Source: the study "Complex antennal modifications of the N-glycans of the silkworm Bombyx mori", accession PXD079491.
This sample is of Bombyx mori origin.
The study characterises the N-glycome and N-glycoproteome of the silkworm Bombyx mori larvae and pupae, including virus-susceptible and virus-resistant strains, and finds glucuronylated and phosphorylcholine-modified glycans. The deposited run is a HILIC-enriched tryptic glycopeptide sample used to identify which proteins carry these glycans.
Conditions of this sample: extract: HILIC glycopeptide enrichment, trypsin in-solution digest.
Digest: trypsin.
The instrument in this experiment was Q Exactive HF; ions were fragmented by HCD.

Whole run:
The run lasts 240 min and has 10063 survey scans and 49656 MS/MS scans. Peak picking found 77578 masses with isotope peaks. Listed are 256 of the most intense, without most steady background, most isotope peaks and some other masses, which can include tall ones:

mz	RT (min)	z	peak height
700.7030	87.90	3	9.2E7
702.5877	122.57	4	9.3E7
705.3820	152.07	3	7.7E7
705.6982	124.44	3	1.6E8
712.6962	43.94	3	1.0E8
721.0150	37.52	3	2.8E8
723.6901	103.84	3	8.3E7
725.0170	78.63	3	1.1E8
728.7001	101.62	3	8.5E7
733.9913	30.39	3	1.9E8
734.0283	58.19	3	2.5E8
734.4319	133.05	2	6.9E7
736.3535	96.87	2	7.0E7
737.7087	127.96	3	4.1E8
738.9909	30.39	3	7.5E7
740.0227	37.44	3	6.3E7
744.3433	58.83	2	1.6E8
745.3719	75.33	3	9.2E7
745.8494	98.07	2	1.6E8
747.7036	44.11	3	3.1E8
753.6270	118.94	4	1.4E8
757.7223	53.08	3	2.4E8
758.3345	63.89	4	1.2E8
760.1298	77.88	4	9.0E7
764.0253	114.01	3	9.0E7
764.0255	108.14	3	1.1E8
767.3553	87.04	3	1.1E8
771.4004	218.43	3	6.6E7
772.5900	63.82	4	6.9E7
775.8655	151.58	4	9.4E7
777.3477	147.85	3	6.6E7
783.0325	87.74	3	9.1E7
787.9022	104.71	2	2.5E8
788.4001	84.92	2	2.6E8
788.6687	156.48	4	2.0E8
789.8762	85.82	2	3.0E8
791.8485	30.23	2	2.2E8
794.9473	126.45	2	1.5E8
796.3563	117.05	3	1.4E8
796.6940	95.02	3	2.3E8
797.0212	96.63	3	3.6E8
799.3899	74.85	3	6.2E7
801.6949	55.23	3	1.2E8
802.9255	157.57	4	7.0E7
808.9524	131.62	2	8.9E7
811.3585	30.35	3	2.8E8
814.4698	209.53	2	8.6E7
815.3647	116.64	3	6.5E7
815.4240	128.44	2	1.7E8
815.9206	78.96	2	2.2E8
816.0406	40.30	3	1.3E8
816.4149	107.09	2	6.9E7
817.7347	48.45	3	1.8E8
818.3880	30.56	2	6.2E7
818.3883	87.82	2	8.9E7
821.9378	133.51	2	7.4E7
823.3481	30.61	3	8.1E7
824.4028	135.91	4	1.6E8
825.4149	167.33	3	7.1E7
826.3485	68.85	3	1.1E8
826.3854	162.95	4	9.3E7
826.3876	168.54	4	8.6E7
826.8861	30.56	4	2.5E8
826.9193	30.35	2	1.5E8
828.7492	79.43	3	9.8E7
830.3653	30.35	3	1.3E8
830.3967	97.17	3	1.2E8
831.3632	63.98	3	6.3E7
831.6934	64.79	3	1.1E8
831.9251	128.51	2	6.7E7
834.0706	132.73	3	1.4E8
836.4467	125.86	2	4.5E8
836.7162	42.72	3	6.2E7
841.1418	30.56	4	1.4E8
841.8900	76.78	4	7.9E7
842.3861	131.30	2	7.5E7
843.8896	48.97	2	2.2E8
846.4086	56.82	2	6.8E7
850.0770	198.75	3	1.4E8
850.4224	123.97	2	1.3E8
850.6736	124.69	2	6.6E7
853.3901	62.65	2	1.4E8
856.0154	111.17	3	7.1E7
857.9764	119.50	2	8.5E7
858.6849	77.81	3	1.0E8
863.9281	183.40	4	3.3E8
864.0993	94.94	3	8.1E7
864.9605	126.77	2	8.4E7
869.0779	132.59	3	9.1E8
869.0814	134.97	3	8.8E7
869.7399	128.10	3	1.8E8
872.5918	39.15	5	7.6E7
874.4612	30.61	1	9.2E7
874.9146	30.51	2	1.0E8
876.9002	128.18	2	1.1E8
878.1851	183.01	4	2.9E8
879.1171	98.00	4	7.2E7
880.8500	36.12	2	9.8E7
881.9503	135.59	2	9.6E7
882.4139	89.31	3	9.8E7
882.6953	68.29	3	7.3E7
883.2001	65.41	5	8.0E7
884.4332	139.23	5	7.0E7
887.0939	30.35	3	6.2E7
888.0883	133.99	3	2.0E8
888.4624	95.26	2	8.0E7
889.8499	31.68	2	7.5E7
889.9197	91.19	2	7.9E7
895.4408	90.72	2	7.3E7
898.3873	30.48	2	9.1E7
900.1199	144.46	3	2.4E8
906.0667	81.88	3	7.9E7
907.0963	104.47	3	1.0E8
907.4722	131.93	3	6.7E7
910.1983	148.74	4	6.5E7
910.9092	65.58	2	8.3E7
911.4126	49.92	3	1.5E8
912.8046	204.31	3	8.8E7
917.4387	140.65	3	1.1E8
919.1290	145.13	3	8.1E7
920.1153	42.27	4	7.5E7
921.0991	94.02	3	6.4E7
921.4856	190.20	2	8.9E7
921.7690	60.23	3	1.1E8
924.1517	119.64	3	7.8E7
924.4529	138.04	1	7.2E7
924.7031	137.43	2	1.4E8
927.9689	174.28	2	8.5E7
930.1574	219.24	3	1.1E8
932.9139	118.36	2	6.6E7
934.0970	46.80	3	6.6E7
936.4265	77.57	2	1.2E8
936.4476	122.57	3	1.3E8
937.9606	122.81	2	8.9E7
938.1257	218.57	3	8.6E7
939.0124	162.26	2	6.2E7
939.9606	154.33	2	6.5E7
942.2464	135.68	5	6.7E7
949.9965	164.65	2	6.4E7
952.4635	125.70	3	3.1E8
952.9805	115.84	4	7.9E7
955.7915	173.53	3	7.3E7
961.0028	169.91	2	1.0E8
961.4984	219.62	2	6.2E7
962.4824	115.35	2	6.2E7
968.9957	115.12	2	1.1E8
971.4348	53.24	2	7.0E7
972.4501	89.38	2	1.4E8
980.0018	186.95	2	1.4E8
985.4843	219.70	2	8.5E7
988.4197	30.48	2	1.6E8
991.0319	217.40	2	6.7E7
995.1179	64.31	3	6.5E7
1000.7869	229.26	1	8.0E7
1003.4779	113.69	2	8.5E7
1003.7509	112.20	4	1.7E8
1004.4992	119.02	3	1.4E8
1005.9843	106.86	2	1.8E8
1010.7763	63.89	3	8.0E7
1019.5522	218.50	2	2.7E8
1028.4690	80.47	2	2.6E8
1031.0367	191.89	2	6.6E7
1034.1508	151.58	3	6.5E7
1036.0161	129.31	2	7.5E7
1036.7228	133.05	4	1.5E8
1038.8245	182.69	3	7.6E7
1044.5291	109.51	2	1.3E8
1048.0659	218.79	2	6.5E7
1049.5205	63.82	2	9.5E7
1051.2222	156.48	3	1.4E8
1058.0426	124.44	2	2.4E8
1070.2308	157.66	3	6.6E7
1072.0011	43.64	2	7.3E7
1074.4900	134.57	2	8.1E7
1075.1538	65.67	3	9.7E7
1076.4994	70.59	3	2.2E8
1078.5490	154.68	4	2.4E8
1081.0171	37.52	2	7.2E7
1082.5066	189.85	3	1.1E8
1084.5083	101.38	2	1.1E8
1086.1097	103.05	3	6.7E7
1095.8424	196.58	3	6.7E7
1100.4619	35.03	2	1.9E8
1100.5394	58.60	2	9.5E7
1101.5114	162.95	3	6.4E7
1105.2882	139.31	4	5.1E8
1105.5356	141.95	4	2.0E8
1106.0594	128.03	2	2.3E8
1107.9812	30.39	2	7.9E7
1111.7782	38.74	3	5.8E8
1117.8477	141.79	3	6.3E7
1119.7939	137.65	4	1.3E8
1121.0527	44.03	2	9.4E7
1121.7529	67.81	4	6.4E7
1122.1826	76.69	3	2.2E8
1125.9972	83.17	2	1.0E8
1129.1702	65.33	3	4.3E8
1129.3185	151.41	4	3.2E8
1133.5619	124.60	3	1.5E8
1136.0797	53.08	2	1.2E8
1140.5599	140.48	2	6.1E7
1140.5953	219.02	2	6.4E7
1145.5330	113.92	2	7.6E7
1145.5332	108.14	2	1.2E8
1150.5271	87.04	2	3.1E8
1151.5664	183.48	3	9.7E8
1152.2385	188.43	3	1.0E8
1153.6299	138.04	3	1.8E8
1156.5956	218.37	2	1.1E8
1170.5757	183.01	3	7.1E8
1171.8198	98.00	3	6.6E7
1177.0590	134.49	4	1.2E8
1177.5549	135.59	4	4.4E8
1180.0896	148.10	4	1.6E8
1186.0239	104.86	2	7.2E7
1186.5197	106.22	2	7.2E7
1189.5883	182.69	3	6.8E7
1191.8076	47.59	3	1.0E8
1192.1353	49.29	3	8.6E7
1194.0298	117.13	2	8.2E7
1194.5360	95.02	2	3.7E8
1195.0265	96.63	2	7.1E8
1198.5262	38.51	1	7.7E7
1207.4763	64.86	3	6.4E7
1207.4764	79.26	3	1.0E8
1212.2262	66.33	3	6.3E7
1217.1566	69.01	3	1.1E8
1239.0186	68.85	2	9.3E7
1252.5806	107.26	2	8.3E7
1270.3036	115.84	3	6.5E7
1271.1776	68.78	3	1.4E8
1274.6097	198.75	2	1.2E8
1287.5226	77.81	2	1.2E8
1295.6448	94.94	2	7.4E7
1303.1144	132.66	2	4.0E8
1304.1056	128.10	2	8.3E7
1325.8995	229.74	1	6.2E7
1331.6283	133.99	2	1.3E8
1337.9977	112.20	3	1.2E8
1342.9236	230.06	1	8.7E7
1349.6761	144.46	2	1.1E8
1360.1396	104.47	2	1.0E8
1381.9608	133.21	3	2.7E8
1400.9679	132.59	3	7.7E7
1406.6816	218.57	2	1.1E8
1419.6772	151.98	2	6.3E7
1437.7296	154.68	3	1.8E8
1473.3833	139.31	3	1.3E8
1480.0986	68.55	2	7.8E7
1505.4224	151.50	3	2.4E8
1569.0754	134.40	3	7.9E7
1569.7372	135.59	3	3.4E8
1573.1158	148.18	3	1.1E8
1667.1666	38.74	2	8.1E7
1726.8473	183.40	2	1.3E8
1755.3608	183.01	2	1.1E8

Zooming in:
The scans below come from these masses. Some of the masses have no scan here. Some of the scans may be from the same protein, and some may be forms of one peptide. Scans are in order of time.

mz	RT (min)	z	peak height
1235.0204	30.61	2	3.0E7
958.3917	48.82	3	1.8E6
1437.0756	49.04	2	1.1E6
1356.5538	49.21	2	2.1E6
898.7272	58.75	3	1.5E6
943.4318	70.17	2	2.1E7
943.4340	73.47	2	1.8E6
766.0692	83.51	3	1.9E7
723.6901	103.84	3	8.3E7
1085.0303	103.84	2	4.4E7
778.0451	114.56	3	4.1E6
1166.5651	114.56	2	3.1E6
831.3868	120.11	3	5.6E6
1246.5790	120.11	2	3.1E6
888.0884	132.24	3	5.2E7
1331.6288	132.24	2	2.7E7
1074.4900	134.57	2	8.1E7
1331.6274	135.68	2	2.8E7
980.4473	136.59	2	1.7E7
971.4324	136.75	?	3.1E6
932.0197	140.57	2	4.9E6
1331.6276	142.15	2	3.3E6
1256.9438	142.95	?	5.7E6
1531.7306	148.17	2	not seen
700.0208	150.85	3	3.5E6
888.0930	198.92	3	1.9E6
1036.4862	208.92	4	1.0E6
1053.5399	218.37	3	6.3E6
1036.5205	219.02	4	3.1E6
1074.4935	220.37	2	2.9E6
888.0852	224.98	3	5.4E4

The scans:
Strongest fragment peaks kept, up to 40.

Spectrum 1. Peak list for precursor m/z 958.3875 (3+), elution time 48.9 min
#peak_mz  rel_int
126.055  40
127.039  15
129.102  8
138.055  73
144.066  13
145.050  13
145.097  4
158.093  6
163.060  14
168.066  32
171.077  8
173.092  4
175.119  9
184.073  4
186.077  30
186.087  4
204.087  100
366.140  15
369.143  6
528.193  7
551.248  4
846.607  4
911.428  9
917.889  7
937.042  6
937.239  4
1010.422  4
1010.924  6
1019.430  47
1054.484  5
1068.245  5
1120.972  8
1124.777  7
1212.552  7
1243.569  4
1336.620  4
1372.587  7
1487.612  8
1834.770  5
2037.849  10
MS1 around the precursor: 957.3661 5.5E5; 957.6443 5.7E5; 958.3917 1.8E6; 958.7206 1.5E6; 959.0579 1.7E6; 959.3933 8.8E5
Top candidate: TATNYDC[Carbamidomethyl]GTSTN[Glycan:HexNAc2Hex3Fuc1]C[Carbamidomethyl]TLR - 90%
Source protein: Angiotensin-converting enzyme (A0A8R2LUS0)
Annotated peaks: HexNAc fragment (138.055), HexNAc fragment (144.066), a2 (145.097), y1-NH3 (158.093), HexNAc-2H2O (168.066), b2 (173.092), y1 (175.119), HexNAc-H2O (186.077), HexNAc (204.087), HexHexNAc (366.140), Hex2HexNAc (528.193), b5 (551.248), Y0^2 (917.889), Y1^2 (1019.430), Y2^2 (1120.972), Y0 (1834.770), Y1 (2037.849)

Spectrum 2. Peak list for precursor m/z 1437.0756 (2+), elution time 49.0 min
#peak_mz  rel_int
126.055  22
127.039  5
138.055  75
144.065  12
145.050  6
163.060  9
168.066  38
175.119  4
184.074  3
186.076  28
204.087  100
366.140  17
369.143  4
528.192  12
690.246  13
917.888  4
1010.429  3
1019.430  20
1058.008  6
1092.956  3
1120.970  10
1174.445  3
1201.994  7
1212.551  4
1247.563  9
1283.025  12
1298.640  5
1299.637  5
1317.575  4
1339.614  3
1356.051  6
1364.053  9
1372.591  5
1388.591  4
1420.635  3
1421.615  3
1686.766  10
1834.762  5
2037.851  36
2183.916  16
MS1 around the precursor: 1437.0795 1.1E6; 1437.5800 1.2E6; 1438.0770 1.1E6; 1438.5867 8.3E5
Top candidate: unassigned

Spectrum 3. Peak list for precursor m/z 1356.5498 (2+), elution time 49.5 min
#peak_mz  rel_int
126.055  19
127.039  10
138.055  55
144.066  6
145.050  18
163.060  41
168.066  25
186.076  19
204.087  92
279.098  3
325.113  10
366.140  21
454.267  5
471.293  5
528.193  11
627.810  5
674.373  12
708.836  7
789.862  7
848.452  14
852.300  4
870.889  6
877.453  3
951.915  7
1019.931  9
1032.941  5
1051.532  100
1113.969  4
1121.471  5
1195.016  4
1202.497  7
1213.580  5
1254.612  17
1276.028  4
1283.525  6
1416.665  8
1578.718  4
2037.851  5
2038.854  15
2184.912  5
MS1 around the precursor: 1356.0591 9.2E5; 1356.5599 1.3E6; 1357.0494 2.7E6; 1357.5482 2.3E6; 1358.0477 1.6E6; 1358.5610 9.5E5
Top candidate: no reliable match

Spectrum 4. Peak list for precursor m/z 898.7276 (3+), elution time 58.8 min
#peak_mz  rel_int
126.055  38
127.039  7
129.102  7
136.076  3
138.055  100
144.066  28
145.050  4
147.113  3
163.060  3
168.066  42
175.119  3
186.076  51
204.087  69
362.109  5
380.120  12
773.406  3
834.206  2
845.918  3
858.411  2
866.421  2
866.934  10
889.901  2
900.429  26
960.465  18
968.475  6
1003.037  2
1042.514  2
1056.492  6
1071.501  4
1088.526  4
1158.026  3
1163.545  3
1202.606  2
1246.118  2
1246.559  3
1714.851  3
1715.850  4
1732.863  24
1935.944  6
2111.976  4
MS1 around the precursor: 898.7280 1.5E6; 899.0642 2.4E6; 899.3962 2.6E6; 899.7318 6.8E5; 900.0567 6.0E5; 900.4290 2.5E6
Top candidate: no confident match

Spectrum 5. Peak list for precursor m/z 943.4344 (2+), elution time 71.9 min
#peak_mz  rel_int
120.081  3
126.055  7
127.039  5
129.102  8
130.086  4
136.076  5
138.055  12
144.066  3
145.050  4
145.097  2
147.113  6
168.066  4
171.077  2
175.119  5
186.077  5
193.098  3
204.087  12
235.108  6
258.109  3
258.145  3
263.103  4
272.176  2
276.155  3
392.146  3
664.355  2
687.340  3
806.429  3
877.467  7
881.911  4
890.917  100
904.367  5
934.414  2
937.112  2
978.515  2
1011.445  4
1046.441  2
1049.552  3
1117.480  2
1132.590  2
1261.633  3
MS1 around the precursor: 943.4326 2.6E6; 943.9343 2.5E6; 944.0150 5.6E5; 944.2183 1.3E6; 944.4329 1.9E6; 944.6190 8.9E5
Top candidate: DFEQEMQTAAASTSLEK - 99%
Source protein: Actin, muscle-type A2 (P07837)
Annotated peaks: immonium F (120.081), y1-H2O (129.102), y1-NH3 (130.086), y1 (147.113), a2 (235.108), y2-H2O (258.145), b2 (263.103), y2 (276.155), b3 (392.146), y6 (664.355), y8 (806.429), y9 (877.467), y10 (978.515)

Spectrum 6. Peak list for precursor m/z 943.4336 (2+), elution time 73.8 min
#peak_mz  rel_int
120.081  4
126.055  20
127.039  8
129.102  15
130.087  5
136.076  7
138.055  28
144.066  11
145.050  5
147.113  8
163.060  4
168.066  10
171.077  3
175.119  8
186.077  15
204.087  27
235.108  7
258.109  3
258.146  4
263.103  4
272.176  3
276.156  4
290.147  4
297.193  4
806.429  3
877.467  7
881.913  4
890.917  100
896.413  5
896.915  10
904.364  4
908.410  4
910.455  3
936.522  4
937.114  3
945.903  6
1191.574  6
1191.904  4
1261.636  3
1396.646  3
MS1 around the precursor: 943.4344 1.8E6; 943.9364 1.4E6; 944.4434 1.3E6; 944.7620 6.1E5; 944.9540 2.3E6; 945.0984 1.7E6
The same precursor as scan 5, but 2 min later. Shared peaks include scan 5's b2, y1, y2, y8 and y9.
Top candidate: DFEQEMQTAAASTSLEK - 90%
Source protein: Actin, muscle-type A2 (P07837)
Annotated peaks: immonium F (120.081), y1-H2O (129.102), y1-NH3 (130.087), y1 (147.113), a2 (235.108), y2-H2O (258.146), b2 (263.103), y2 (276.156), y8 (806.429), y9 (877.467)

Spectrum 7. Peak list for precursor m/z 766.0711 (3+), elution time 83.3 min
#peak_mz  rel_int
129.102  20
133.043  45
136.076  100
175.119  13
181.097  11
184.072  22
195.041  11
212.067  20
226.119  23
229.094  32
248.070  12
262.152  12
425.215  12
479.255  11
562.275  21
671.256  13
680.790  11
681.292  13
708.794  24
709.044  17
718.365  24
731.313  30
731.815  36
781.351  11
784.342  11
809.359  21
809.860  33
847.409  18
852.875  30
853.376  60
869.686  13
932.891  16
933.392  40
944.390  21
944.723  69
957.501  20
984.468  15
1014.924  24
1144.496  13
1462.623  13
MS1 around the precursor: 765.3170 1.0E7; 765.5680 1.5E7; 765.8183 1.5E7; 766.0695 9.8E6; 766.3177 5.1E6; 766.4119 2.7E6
Top candidate: SATQEIPIKEEIPSDTAKPNK - 60%
Source protein: Strictosidine synthase conserved region domain-containing protein (A0A8R2APC6), if the peptide is right
Annotated peaks: y1-H2O (129.102), y9^2 (479.255), y9 (957.501)
Apparently also in the isolation window: NNPQGC[Carbamidomethyl]LSC[Carbamidomethyl]YC[Carbamidomethyl]SGVTSEC[Carbamidomethyl]HEGVHYSR/4 at m/z 765.32, with y1 (175.119), b2 (229.094), y2 (262.152), y3 (425.215), y4 (562.275), b6 (671.256), y6 (718.365), b7 (784.342), y7 (847.409), y8 (984.468), y9 (1144.496)

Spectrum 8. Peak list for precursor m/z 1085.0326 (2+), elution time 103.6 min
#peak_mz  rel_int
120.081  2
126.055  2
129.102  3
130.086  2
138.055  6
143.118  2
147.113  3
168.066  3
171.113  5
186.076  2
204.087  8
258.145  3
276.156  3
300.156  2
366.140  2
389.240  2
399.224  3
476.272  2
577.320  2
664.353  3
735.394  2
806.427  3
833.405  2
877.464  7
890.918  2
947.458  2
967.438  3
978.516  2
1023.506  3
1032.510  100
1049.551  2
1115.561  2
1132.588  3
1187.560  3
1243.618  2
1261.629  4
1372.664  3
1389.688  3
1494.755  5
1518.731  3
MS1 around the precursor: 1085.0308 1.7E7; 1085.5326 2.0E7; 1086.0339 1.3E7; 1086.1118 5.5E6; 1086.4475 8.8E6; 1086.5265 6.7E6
Against scan 5, the neutral mass is about 283.20 Da heavier. Shared peaks include scan 5's y1, y2, y6, y8, y9 and y10.
Top candidate: VALDFEQEMQTAAASTSLEK - 99%
Source protein: Actin, muscle-type A2 (P07837)
Annotated peaks: immonium F (120.081), y1-H2O (129.102), y1-NH3 (130.086), a2 (143.118), y1 (147.113), b2 (171.113), y2-H2O (258.145), y2 (276.156), int. ALD (300.156), y3 (389.240), b4 (399.224), y4 (476.272), y5 (577.320), y6 (664.353), y7 (735.394), y8 (806.427), y9 (877.464), y10 (978.516)

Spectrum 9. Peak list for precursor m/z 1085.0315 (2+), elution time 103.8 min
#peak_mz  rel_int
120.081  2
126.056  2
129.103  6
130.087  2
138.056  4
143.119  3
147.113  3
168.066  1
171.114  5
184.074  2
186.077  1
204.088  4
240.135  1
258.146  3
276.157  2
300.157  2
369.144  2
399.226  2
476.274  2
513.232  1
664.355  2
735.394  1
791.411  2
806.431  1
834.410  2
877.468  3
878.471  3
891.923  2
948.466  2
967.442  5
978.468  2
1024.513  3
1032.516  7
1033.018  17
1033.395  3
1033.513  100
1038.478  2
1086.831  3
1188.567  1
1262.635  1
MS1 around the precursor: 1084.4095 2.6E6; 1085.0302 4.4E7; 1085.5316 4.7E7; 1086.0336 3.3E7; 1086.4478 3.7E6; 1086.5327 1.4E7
Same precursor as scan 8 and at about the same time. Shared peaks include that scan's b4, y1, y2, y4, y6, y7, y8 and y9.
Top candidate: VALDFEQEMQTAAASTSLEK - 90%
Source protein: Actin, muscle-type A2 (P07837)
Annotated peaks: immonium F (120.081), y1-H2O (129.103), y1-NH3 (130.087), a2 (143.119), y1 (147.113), b2 (171.114), y2-H2O (258.146), y2 (276.157), b4 (399.226), y4 (476.274), y6 (664.355), y7 (735.394), y8 (806.431), y9 (877.468), y9 isotope (878.471)

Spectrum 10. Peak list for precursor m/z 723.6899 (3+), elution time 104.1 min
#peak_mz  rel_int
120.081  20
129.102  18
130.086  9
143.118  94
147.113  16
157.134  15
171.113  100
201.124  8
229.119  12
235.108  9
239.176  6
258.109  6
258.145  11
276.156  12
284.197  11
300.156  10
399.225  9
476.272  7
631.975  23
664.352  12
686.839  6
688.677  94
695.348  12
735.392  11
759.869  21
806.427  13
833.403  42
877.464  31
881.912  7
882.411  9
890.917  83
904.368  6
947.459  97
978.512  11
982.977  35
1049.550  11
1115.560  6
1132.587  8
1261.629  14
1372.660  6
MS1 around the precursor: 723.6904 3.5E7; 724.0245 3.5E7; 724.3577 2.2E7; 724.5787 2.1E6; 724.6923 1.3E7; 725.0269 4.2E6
The same neutral mass as scan 9, at another charge and at about the same time. Recurring here: that scan's b4, y1, y2, y4, y6, y7, y8 and y9.
Top candidate: VALDFEQEMQTAAASTSLEK - 99%
Source protein: Actin, muscle-type A2 (P07837)
Annotated peaks: immonium F (120.081), y1-H2O (129.102), y1-NH3 (130.086), a2 (143.118), y1 (147.113), b2 (171.113), y2-H2O (258.145), y2 (276.156), b3 (284.197), int. ALD (300.156), b4 (399.225), y4 (476.272), y6 (664.352), y7 (735.392), y8 (806.427), y9 (877.464), y10 (978.512)

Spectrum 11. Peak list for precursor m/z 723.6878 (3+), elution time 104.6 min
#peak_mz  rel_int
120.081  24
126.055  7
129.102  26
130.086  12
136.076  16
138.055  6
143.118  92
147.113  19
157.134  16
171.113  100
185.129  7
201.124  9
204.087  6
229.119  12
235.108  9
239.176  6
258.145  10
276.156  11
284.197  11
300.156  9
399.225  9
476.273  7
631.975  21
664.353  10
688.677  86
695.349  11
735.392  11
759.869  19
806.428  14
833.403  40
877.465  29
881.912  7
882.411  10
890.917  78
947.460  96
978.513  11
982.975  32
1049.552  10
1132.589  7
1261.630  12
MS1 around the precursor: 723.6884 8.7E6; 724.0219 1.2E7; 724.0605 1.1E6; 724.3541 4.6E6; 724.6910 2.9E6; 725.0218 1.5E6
Same precursor as scan 10. Recurring here: scan 10's y1, y2, y4, y6, y7, y8, y9 and y10.
Top candidate: VALDFEQEMQTAAASTSLEK - 99%
Source protein: Actin, muscle-type A2 (P07837)
Annotated peaks: immonium F (120.081), y1-H2O (129.102), y1-NH3 (130.086), a2 (143.118), y1 (147.113), b2 (171.113), y2-H2O (258.145), y2 (276.156), b3 (284.197), int. ALD (300.156), b4 (399.225), y4 (476.273), y6 (664.353), y7 (735.392), y8 (806.428), y9 (877.465), y10 (978.513)

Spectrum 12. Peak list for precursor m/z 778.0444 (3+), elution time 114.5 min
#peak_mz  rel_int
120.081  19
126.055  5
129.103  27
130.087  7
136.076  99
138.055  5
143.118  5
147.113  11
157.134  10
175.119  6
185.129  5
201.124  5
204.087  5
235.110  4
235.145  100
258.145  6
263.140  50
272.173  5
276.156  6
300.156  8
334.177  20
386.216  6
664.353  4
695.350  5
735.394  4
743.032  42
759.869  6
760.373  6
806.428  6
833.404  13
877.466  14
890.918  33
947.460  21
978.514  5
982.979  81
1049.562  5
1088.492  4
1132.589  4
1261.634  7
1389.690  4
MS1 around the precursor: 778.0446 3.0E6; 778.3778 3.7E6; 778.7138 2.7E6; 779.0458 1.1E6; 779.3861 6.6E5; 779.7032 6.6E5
Relative to scan 8, the neutral mass is about 163.06 Da heavier. Recurring here: scan 8's y1, y2, y6, y7, y8, y9 and y10. Shifted by that mass: scan 8's b2 to 334.177 (b3 here).
Top candidate: YVALDFEQEMQTAAASTSLEK - 90%
Source protein: Actin, muscle-type A2 (P07837)
Annotated peaks: immonium F (120.081), y1-H2O (129.103), y1-NH3 (130.087), immonium Y (136.076), y1 (147.113), int. AL-CO (157.134), int. AL (185.129), int. SL (201.124), a2 (235.145), y2-H2O (258.145), b2 (263.140), y2 (276.156), int. ALD (300.156), b3 (334.177), y6 (664.353), y7 (735.394), y8 (806.428), y9 (877.466), y10 (978.514)

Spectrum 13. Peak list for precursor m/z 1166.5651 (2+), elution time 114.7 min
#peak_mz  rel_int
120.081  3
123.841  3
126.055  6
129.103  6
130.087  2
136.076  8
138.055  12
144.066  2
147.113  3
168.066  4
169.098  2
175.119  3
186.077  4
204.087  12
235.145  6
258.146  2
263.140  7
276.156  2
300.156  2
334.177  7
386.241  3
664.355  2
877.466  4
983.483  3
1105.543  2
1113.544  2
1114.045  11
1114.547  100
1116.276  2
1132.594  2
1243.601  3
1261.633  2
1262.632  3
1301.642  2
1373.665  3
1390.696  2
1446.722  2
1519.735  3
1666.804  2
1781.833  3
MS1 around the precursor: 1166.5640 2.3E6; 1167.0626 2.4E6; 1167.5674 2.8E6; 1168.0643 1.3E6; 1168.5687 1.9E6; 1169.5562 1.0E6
The same neutral mass as scan 12, in a different charge state and at about the same time. The peaks in common include that scan's b2, b3, y1, y2, y6 and y9.
Top candidate: YVALDFEQEMQTAAASTSLEK - 90%
Source protein: Actin, muscle-type A2 (P07837)
Annotated peaks: immonium F (120.081), y1-H2O (129.103), y1-NH3 (130.087), immonium Y (136.076), y1 (147.113), a2 (235.145), y2-H2O (258.146), b2 (263.140), y2 (276.156), b3 (334.177), y6 (664.355), y9 (877.466)

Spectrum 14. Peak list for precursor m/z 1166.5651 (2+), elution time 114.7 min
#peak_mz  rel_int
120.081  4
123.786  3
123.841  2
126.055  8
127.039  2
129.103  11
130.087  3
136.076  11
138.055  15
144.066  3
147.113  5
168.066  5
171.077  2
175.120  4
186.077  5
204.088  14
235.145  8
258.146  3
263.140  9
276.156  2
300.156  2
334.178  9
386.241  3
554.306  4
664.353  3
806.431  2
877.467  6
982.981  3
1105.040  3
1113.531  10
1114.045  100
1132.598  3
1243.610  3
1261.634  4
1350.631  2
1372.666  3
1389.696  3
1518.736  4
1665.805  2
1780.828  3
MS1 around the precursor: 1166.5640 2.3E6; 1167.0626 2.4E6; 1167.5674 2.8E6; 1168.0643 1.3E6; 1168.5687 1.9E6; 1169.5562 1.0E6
The same precursor as scan 13 and at about the same time. The peaks in common include scan 13's b2, b3, y1, y2, y6 and y9.
Top candidate: YVALDFEQEMQTAAASTSLEK - 90%
Source protein: Actin, muscle-type A2 (P07837)
Annotated peaks: immonium F (120.081), y1-H2O (129.103), y1-NH3 (130.087), immonium Y (136.076), y1 (147.113), a2 (235.145), y2-H2O (258.146), b2 (263.140), y2 (276.156), int. ALD (300.156), b3 (334.178), y6 (664.353), y8 (806.431), y9 (877.467)

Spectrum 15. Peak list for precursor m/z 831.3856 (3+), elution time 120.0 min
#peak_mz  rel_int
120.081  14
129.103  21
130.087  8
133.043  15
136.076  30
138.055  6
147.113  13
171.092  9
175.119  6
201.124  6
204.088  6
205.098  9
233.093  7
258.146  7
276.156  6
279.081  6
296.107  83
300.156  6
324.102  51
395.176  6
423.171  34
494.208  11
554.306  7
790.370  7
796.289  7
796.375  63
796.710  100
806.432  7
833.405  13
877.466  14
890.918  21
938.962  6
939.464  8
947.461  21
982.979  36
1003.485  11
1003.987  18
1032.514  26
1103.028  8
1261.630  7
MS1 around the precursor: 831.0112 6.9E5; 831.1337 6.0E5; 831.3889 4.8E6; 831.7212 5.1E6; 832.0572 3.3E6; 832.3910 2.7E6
Relative to scan 13, this peptide measures about 160.02 Da heavier. The peaks in common include that scan's y1, y2 and y9. Shifted by that mass: that scan's b3 to 494.208 (b4 here).
Top candidate: C[Carbamidomethyl]YVALDFEQEMQTAAASTSLEK - 90%
Source protein: Actin, muscle-type A2 (P07837)
Annotated peaks: immonium F (120.081), y1-H2O (129.103), y1-NH3 (130.087), a1 (133.043), immonium Y (136.076), y1 (147.113), int. SL (201.124), y2-H2O (258.146), y2 (276.156), a2 (296.107), int. ALD (300.156), b2 (324.102), a3 (395.176), b3 (423.171), b4 (494.208), y8 (806.432), y9 (877.466)

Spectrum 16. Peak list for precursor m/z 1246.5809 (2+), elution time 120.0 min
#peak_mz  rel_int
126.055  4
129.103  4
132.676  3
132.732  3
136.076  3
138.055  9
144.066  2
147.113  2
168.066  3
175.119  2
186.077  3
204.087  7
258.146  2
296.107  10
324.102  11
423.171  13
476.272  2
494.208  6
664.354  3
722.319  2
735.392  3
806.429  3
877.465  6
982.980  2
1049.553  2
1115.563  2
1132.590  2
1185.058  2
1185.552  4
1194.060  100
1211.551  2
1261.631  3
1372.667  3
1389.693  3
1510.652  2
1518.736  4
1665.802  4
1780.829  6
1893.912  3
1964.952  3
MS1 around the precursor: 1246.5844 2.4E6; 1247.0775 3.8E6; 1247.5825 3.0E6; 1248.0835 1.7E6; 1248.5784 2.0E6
Same neutral mass as scan 15, in a different charge state and at about the same time. The peaks in common include that scan's b2, b3, b4, y1, y8 and y9.
Top candidate: C[Carbamidomethyl]YVALDFEQEMQTAAASTSLEK - 90%
Source protein: Actin, muscle-type A2 (P07837)
Annotated peaks: y1-H2O (129.103), immonium Y (136.076), y1 (147.113), y2-H2O (258.146), a2 (296.107), b2 (324.102), b3 (423.171), y4 (476.272), b4 (494.208), y6 (664.354), b6 (722.319), y7 (735.392), y8 (806.429), y9 (877.465)

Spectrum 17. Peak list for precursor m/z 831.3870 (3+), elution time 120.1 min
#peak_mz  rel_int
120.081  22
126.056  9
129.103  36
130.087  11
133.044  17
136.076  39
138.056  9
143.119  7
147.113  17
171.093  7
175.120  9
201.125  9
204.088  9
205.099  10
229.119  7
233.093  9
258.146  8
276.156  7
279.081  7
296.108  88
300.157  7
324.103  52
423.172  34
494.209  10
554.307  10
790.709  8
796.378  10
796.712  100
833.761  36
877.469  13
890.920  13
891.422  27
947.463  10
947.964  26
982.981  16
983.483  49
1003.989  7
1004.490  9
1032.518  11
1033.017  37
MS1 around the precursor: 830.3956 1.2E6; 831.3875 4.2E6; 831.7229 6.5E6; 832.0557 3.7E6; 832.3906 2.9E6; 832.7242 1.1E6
The same precursor as scan 15 and at about the same time. Shared peaks include that scan's b2, b3, b4, y1, y2 and y9.
Top candidate: C[Carbamidomethyl]YVALDFEQEMQTAAASTSLEK - 90%
Source protein: Actin, muscle-type A2 (P07837)
Annotated peaks: immonium F (120.081), y1-H2O (129.103), y1-NH3 (130.087), a1 (133.044), immonium Y (136.076), y1 (147.113), y2-H2O (258.146), y2 (276.156), a2 (296.108), int. ALD (300.157), b2 (324.103), b3 (423.172), b4 (494.209), y9 (877.469)

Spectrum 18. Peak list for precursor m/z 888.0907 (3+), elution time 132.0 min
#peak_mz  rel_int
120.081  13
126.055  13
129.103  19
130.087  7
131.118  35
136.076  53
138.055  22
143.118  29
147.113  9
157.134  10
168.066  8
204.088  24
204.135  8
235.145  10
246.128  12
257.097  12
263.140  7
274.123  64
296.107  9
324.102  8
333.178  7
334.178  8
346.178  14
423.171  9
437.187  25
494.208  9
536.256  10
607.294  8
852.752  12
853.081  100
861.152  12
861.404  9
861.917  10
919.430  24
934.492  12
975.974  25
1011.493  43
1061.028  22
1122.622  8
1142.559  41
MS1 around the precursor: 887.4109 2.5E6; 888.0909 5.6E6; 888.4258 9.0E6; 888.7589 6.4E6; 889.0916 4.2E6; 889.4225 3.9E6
Top candidate: LC[Carbamidomethyl]YVALDFEQEMQTAAASTSLE[Carbamidomethyl]K - 40%
Source protein: Actin, muscle-type A2 (P07837), if the peptide is right
Annotated peaks: immonium F (120.081), y1-H2O (129.103), y1-NH3 (130.087), immonium Y (136.076), y1 (147.113), a2 (246.128), b2 (274.123), y2 (333.178), int. YVA (334.178), int. C[Carbamidomethyl]YV (423.171), b3 (437.187), int. C[Carbamidomethyl]YVA (494.208), b4 (536.256), b5 (607.294), y9 (934.492)

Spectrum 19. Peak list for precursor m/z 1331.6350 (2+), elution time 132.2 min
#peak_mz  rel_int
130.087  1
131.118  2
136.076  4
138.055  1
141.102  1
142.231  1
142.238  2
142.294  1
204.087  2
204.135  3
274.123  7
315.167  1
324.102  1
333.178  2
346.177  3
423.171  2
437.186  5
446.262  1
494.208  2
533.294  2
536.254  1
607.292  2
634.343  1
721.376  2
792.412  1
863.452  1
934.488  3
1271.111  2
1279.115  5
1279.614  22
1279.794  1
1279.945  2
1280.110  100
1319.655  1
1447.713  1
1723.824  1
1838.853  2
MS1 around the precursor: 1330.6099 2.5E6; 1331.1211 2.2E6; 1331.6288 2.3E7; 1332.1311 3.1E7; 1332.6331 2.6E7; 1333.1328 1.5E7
Top candidate: LC[Carbamidomethyl]YVALDFEQEMQTAAASTSLE[Carbamidomethyl]K - 45% / LC[Carbamidomethyl]YVALDFEQEMQTAAASTSLEK[Carbamidomethyl] - 30%
The site of the modification is ambiguous.
Source protein: Actin, muscle-type A2 (P07837), if the peptide is right
Annotated peaks for the first candidate: y1-NH3 (130.087), immonium Y (136.076), b2 (274.123), y2-H2O (315.167), y2 (333.178), b3 (437.186), y3 (446.262), y4 (533.294), b4 (536.254), b5 (607.292), y5 (634.343), y6 (721.376), y7 (792.412), y8 (863.452), y9 (934.488)

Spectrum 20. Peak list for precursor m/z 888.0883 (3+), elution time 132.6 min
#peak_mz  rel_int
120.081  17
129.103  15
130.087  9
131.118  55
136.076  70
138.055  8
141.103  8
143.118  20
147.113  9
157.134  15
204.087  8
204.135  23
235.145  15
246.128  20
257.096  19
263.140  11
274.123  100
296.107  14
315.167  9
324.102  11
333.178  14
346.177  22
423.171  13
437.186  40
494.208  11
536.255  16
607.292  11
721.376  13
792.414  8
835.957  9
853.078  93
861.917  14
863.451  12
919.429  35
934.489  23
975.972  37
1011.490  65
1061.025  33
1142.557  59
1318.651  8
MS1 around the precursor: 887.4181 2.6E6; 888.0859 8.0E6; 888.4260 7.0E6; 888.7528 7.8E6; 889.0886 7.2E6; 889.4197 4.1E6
Top candidate: LC[Carbamidomethyl]YVALDFEQEMQTAAASTSLE[Carbamidomethyl]K - 40%
Source protein: Actin, muscle-type A2 (P07837), if the peptide is right
Annotated peaks: immonium F (120.081), y1-H2O (129.103), y1-NH3 (130.087), immonium Y (136.076), y1 (147.113), a2 (246.128), b2 (274.123), y2-H2O (315.167), y2 (333.178), int. C[Carbamidomethyl]YV (423.171), b3 (437.186), int. C[Carbamidomethyl]YVA (494.208), b4 (536.255), b5 (607.292), y6 (721.376), y7 (792.414), y8 (863.451), y9 (934.489)

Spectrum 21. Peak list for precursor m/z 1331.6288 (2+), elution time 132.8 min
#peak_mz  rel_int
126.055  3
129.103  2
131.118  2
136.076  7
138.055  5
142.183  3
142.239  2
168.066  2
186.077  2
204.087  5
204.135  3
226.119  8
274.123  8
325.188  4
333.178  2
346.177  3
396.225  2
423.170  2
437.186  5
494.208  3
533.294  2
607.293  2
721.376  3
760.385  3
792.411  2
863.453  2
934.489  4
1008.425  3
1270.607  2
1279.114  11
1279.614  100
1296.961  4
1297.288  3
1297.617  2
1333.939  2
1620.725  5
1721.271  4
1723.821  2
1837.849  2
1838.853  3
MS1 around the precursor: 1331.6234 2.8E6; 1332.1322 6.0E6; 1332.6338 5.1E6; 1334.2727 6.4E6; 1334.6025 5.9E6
Top candidate: LC[Carbamidomethyl]YVALDFEQEMQTAAASTSLE[Carbamidomethyl]K - 30% / LC[Carbamidomethyl]YVALDFEQEMQTAAASTSLEK[Carbamidomethyl] - 10%
The site of the modification is ambiguous.
Source protein: Actin, muscle-type A2 (P07837), if the peptide is right
Annotated peaks for the first candidate: y1-H2O (129.103), immonium Y (136.076), b2 (274.123), y2 (333.178), b3 (437.186), y4 (533.294), b5 (607.293), y6 (721.376), y7 (792.411), y8 (863.453), y9 (934.489)

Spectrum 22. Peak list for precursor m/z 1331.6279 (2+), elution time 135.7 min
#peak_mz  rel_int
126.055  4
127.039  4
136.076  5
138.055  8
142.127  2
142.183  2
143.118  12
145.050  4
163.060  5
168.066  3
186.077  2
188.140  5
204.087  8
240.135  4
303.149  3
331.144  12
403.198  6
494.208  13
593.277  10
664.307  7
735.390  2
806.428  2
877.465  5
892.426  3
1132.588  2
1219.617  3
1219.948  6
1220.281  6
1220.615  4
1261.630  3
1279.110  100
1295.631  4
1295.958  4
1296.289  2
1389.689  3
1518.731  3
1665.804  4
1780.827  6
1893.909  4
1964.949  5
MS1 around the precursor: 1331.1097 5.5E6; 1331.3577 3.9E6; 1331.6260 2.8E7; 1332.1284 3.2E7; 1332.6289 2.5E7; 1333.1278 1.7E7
Top candidate: [Carbamidomethyl]-LC[Carbamidomethyl]YVALDFEQEMQTAAASTSLEK - 40%
Source protein: Actin, muscle-type A2 (P07837), if the peptide is right
Annotated peaks: immonium Y (136.076), a1 (143.118), a2 (303.149), b2 (331.144), b3 (494.208), b4 (593.277), y7 (735.390), y8 (806.428), y9 (877.465), b7 (892.426)

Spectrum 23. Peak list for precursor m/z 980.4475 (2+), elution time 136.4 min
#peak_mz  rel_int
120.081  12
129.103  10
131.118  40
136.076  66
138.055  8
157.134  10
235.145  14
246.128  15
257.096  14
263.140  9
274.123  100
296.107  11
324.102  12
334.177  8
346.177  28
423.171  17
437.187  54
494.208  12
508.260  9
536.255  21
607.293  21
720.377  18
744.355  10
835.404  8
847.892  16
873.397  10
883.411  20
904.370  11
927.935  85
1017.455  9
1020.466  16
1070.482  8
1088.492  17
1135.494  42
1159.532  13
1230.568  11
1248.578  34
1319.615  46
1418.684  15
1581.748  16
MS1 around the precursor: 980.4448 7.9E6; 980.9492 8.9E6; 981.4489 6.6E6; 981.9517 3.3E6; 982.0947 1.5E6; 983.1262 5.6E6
Top candidate: LC[Carbamidomethyl]YVALDFEQEMQTAAA - 90%
Source protein: Actin, muscle-type A2 (P07837)
Annotated peaks: immonium F (120.081), immonium Y (136.076), a2 (246.128), b2 (274.123), int. YVA (334.177), int. C[Carbamidomethyl]YV (423.171), b3 (437.187), int. C[Carbamidomethyl]YVA (494.208), a4 (508.260), b4 (536.255), b5 (607.293), b6 (720.377), b7 (835.404)

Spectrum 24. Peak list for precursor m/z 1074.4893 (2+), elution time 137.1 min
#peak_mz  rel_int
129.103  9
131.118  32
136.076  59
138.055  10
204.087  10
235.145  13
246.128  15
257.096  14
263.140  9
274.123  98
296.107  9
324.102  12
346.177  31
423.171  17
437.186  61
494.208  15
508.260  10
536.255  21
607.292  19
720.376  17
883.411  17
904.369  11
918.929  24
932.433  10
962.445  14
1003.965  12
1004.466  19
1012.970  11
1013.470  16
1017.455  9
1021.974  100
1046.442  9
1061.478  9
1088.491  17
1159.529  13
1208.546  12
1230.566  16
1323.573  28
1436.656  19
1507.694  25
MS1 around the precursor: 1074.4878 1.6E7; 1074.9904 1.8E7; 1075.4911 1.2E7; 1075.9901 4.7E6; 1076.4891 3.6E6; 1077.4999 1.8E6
Relative to scan 23, the neutral mass is about 188.08 Da heavier. Shared peaks include scan 23's b2, b3, b4, b5 and b6.
Top candidate: LC[Carbamidomethyl]YVALDFEQEMQTAAAST - 75%
Source protein: Actin, muscle-type A2 (P07837), if the peptide is right
Annotated peaks: immonium Y (136.076), a2 (246.128), b2 (274.123), int. C[Carbamidomethyl]YV (423.171), b3 (437.186), int. C[Carbamidomethyl]YVA (494.208), a4 (508.260), b4 (536.255), b5 (607.292), b6 (720.376)

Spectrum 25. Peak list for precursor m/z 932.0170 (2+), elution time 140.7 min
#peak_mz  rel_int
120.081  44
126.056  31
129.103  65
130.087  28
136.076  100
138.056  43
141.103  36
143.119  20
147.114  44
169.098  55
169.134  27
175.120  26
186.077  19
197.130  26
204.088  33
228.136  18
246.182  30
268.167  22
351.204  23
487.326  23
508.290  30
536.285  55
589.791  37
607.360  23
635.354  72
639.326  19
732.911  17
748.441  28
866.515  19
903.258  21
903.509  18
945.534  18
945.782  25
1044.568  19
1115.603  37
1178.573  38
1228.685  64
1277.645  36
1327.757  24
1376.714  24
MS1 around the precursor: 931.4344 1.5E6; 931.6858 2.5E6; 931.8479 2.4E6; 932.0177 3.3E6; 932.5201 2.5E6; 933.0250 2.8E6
Top candidate: VGIEHVLADEDVVQIVK - 99%
Source protein: GTP-binding protein 128up (A0A8R2QXG6)
Annotated peaks: a2 (129.103), y1-NH3 (130.087), y1 (147.114), int. VQ (228.136), y2 (246.182), y4 (487.326), a5 (508.290), b5 (536.285), b11^2 (589.791), a6 (607.360), b6 (635.354), b12^2 (639.326), y13^2 (732.911), b7 (748.441), y9 (1044.568), y10 (1115.603), b11 (1178.573), y11 (1228.685), b12 (1277.645), y12 (1327.757), b13 (1376.714)

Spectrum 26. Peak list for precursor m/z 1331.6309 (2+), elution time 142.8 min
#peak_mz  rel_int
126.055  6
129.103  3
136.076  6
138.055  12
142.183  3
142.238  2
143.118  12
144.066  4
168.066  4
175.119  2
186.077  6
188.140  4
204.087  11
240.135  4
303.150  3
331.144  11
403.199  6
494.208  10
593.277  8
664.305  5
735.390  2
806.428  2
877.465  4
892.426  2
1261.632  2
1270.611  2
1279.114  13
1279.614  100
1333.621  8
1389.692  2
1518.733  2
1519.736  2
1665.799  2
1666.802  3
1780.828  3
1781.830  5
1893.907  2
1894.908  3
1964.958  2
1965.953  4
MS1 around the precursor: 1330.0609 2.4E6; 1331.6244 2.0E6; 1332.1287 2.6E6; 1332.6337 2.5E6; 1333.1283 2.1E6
Top candidate: [Carbamidomethyl]-LC[Carbamidomethyl]YVALDFEQEMQTAAASTSLEK - 40%
Source protein: Actin, muscle-type A2 (P07837), if the peptide is right
Annotated peaks: y1-H2O (129.103), immonium Y (136.076), a1 (143.118), a2 (303.150), b2 (331.144), b3 (494.208), b4 (593.277), y7 (735.390), y8 (806.428), y9 (877.465), b7 (892.426)

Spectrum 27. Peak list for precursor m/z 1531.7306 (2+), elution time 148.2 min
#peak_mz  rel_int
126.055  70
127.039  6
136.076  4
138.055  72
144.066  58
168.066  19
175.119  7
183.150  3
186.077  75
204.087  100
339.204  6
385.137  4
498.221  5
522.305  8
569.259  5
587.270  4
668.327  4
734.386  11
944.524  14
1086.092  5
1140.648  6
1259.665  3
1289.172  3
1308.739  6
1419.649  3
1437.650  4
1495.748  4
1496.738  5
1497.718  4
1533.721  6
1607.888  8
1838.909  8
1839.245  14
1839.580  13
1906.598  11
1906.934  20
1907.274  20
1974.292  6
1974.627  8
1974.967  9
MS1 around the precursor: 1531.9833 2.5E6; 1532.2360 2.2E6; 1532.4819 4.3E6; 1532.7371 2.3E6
Top candidate: unknown

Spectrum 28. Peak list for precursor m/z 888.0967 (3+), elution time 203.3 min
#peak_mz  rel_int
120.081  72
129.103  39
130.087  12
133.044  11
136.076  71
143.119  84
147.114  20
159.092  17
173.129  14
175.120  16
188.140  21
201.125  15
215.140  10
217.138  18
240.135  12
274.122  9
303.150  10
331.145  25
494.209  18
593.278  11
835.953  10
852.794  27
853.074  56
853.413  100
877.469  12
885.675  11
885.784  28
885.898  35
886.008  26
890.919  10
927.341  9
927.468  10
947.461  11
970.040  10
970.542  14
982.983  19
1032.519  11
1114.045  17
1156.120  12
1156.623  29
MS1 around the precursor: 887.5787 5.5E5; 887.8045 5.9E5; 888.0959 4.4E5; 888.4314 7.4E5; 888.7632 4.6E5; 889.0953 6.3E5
Top candidate: [Carbamidomethyl]-LC[Carbamidomethyl]YVALDFEQEMQTAAASTSLEK - 30%
Source protein: Actin, muscle-type A2 (P07837), if the peptide is right
Annotated peaks: immonium F (120.081), y1-H2O (129.103), y1-NH3 (130.087), immonium C(cam) (133.044), immonium Y (136.076), a1 (143.119), y1 (147.114), a2 (303.150), b2 (331.145), b3 (494.209), b4 (593.278), y9 (877.469)

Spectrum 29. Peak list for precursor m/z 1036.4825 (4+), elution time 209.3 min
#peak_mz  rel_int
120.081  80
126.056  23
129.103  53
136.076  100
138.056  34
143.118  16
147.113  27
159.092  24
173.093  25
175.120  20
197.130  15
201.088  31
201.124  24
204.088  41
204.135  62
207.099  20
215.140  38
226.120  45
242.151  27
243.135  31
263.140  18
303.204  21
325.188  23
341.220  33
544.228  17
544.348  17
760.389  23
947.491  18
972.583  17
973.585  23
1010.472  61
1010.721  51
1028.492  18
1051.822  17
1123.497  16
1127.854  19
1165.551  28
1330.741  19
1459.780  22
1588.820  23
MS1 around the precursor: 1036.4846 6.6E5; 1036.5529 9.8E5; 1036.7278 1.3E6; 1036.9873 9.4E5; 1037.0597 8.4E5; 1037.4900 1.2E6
Top candidate: unidentified

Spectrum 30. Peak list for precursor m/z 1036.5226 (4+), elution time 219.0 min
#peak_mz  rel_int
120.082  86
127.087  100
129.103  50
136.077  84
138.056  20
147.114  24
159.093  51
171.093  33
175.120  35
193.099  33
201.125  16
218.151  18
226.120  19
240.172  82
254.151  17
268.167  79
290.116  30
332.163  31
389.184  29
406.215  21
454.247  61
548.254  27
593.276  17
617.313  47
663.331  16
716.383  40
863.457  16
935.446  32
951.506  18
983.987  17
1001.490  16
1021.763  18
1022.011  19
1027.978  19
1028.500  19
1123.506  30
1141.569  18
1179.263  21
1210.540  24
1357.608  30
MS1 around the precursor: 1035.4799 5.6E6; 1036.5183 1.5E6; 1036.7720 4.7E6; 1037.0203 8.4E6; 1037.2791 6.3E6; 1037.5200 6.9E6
Top candidate: [Carbamidomethyl]-YSVWIGGSILASLSTFQQM[Oxidation]WISKQEYDESGPGIVHR - 25% / [Carbamidomethyl]-YSVWIGGSILASLSTFQQMWISKQEYDESGP[Oxidation]GIVHR - 5%
The site of the modification is ambiguous.
Source protein: Actin, muscle-type A2 (P07837), if the peptide is right
Annotated peaks for the first candidate: immonium F (120.082), immonium Y (136.077), immonium W (159.093), y1 (175.120), a1 (193.099), y4-NH3^2 (254.151), int. PGI (268.167), b2-H2O (290.116), b3-H2O (389.184), b4 (593.276), y9 (951.506)

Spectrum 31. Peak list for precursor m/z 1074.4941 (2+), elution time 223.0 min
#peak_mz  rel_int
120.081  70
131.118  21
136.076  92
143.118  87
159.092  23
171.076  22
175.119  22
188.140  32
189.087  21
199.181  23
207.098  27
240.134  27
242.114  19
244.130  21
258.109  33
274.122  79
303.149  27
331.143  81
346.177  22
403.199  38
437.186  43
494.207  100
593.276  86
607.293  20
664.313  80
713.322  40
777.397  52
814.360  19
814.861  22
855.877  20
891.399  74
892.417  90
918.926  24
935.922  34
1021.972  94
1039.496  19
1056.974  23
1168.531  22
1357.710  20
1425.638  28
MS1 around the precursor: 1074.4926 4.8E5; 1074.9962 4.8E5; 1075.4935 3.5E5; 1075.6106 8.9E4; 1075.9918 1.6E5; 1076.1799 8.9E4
Compared with scan 23, the neutral mass is about 188.09 Da heavier. Recurring here: scan 23's b2, b3 and b5.
Top candidate: LC[Carbamidomethyl]YVALDFEQEMQTAAAST - 60%
Source protein: Actin, muscle-type A2 (P07837), if the peptide is right
Annotated peaks: immonium F (120.081), immonium Y (136.076), y2-H2O (189.087), y2 (207.098), int. TAA (244.130), b2 (274.122), b3 (437.186), int. C[Carbamidomethyl]YVA (494.207), b5 (607.293), y9-H2O (891.399)

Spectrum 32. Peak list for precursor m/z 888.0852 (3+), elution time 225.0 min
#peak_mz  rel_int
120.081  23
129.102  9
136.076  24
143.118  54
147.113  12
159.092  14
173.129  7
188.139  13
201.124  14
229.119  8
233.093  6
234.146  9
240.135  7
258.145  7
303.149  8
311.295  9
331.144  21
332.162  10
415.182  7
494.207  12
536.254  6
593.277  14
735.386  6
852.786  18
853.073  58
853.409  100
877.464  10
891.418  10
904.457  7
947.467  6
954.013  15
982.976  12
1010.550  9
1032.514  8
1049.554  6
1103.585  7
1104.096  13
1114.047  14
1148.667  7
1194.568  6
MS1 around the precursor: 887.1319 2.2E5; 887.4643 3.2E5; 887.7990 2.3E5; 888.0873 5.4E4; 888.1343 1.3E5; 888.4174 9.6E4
Top candidate: [Carbamidomethyl]-LC[Carbamidomethyl]YVALDFEQEMQTAAASTSLEK - 40%
Source protein: Actin, muscle-type A2 (P07837), if the peptide is right
Annotated peaks: immonium F (120.081), y1-H2O (129.102), immonium Y (136.076), a1 (143.118), y1 (147.113), y2-H2O (258.145), a2 (303.149), b2 (331.144), b3 (494.207), b4 (593.277), y7 (735.386), y9 (877.464)

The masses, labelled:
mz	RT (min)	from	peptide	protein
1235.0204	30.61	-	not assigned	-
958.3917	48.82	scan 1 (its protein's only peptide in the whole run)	TATNYDC[Carbamidomethyl]GTSTN[Glycan:HexNAc2Hex3Fuc1]C[Carbamidomethyl]TLR	Angiotensin-converting enzyme (A0A8R2LUS0) (rests on one peptide)
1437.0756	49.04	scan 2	not assigned	-
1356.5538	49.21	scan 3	not assigned	-
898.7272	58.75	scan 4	not assigned	-
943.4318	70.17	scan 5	DFEQEMQTAAASTSLEK	Actin, muscle-type A2 (P07837)
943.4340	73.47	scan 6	DFEQEMQTAAASTSLEK	Actin, muscle-type A2 (P07837)
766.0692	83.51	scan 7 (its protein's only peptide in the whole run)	SATQEIPIKEEIPSDTAKPNK (uncertain)	Strictosidine synthase conserved region domain-containing protein (A0A8R2APC6), if the peptide is right (rests on one peptide)
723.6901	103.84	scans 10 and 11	VALDFEQEMQTAAASTSLEK	Actin, muscle-type A2 (P07837)
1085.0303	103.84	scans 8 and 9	VALDFEQEMQTAAASTSLEK	Actin, muscle-type A2 (P07837)
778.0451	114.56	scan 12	YVALDFEQEMQTAAASTSLEK	Actin, muscle-type A2 (P07837)
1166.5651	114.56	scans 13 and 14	YVALDFEQEMQTAAASTSLEK	Actin, muscle-type A2 (P07837)
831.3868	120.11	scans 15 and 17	C[Carbamidomethyl]YVALDFEQEMQTAAASTSLEK	Actin, muscle-type A2 (P07837)
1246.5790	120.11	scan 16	C[Carbamidomethyl]YVALDFEQEMQTAAASTSLEK	Actin, muscle-type A2 (P07837)
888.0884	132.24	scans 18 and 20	LC[Carbamidomethyl]YVALDFEQEMQTAAASTSLE[Carbamidomethyl]K (only a guess)	Actin, muscle-type A2 (P07837), if the peptide is right
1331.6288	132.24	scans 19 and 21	LC[Carbamidomethyl]YVALDFEQEMQTAAASTSLE[Carbamidomethyl]K (only a guess)	Actin, muscle-type A2 (P07837), if the peptide is right
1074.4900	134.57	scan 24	LC[Carbamidomethyl]YVALDFEQEMQTAAAST (uncertain)	Actin, muscle-type A2 (P07837), if the peptide is right
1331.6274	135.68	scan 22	[Carbamidomethyl]-LC[Carbamidomethyl]YVALDFEQEMQTAAASTSLEK (only a guess)	Actin, muscle-type A2 (P07837), if the peptide is right
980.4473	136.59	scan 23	LC[Carbamidomethyl]YVALDFEQEMQTAAA	Actin, muscle-type A2 (P07837)
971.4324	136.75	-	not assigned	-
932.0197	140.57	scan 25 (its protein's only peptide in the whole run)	VGIEHVLADEDVVQIVK	GTP-binding protein 128up (A0A8R2QXG6) (rests on one peptide)
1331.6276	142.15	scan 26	[Carbamidomethyl]-LC[Carbamidomethyl]YVALDFEQEMQTAAASTSLEK (only a guess)	Actin, muscle-type A2 (P07837), if the peptide is right
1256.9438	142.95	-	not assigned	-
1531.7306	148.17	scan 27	not assigned	-
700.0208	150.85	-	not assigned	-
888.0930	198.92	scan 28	[Carbamidomethyl]-LC[Carbamidomethyl]YVALDFEQEMQTAAASTSLEK (only a guess)	Actin, muscle-type A2 (P07837), if the peptide is right
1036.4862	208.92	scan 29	not assigned	-
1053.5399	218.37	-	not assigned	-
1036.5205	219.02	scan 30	[Carbamidomethyl]-YSVWIGGSILASLSTFQQM[Oxidation]WISKQEYDESGPGIVHR (only a guess)	Actin, muscle-type A2 (P07837), if the peptide is right
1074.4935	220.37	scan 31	LC[Carbamidomethyl]YVALDFEQEMQTAAAST (uncertain)	Actin, muscle-type A2 (P07837), if the peptide is right
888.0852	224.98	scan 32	[Carbamidomethyl]-LC[Carbamidomethyl]YVALDFEQEMQTAAASTSLEK (only a guess)	Actin, muscle-type A2 (P07837), if the peptide is right

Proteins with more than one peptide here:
- Scans 5, 6, 8, 9, 10, 11, 12, 13, 14, 15, 16, 17 and 23: 5 peptides of Actin, muscle-type A2 (P07837). These scans cover residues 217-239 of its 376 residues. Scans 18, 19, 20, 21, 22, 24, 26, 28, 30, 31 and 32 may belong here too.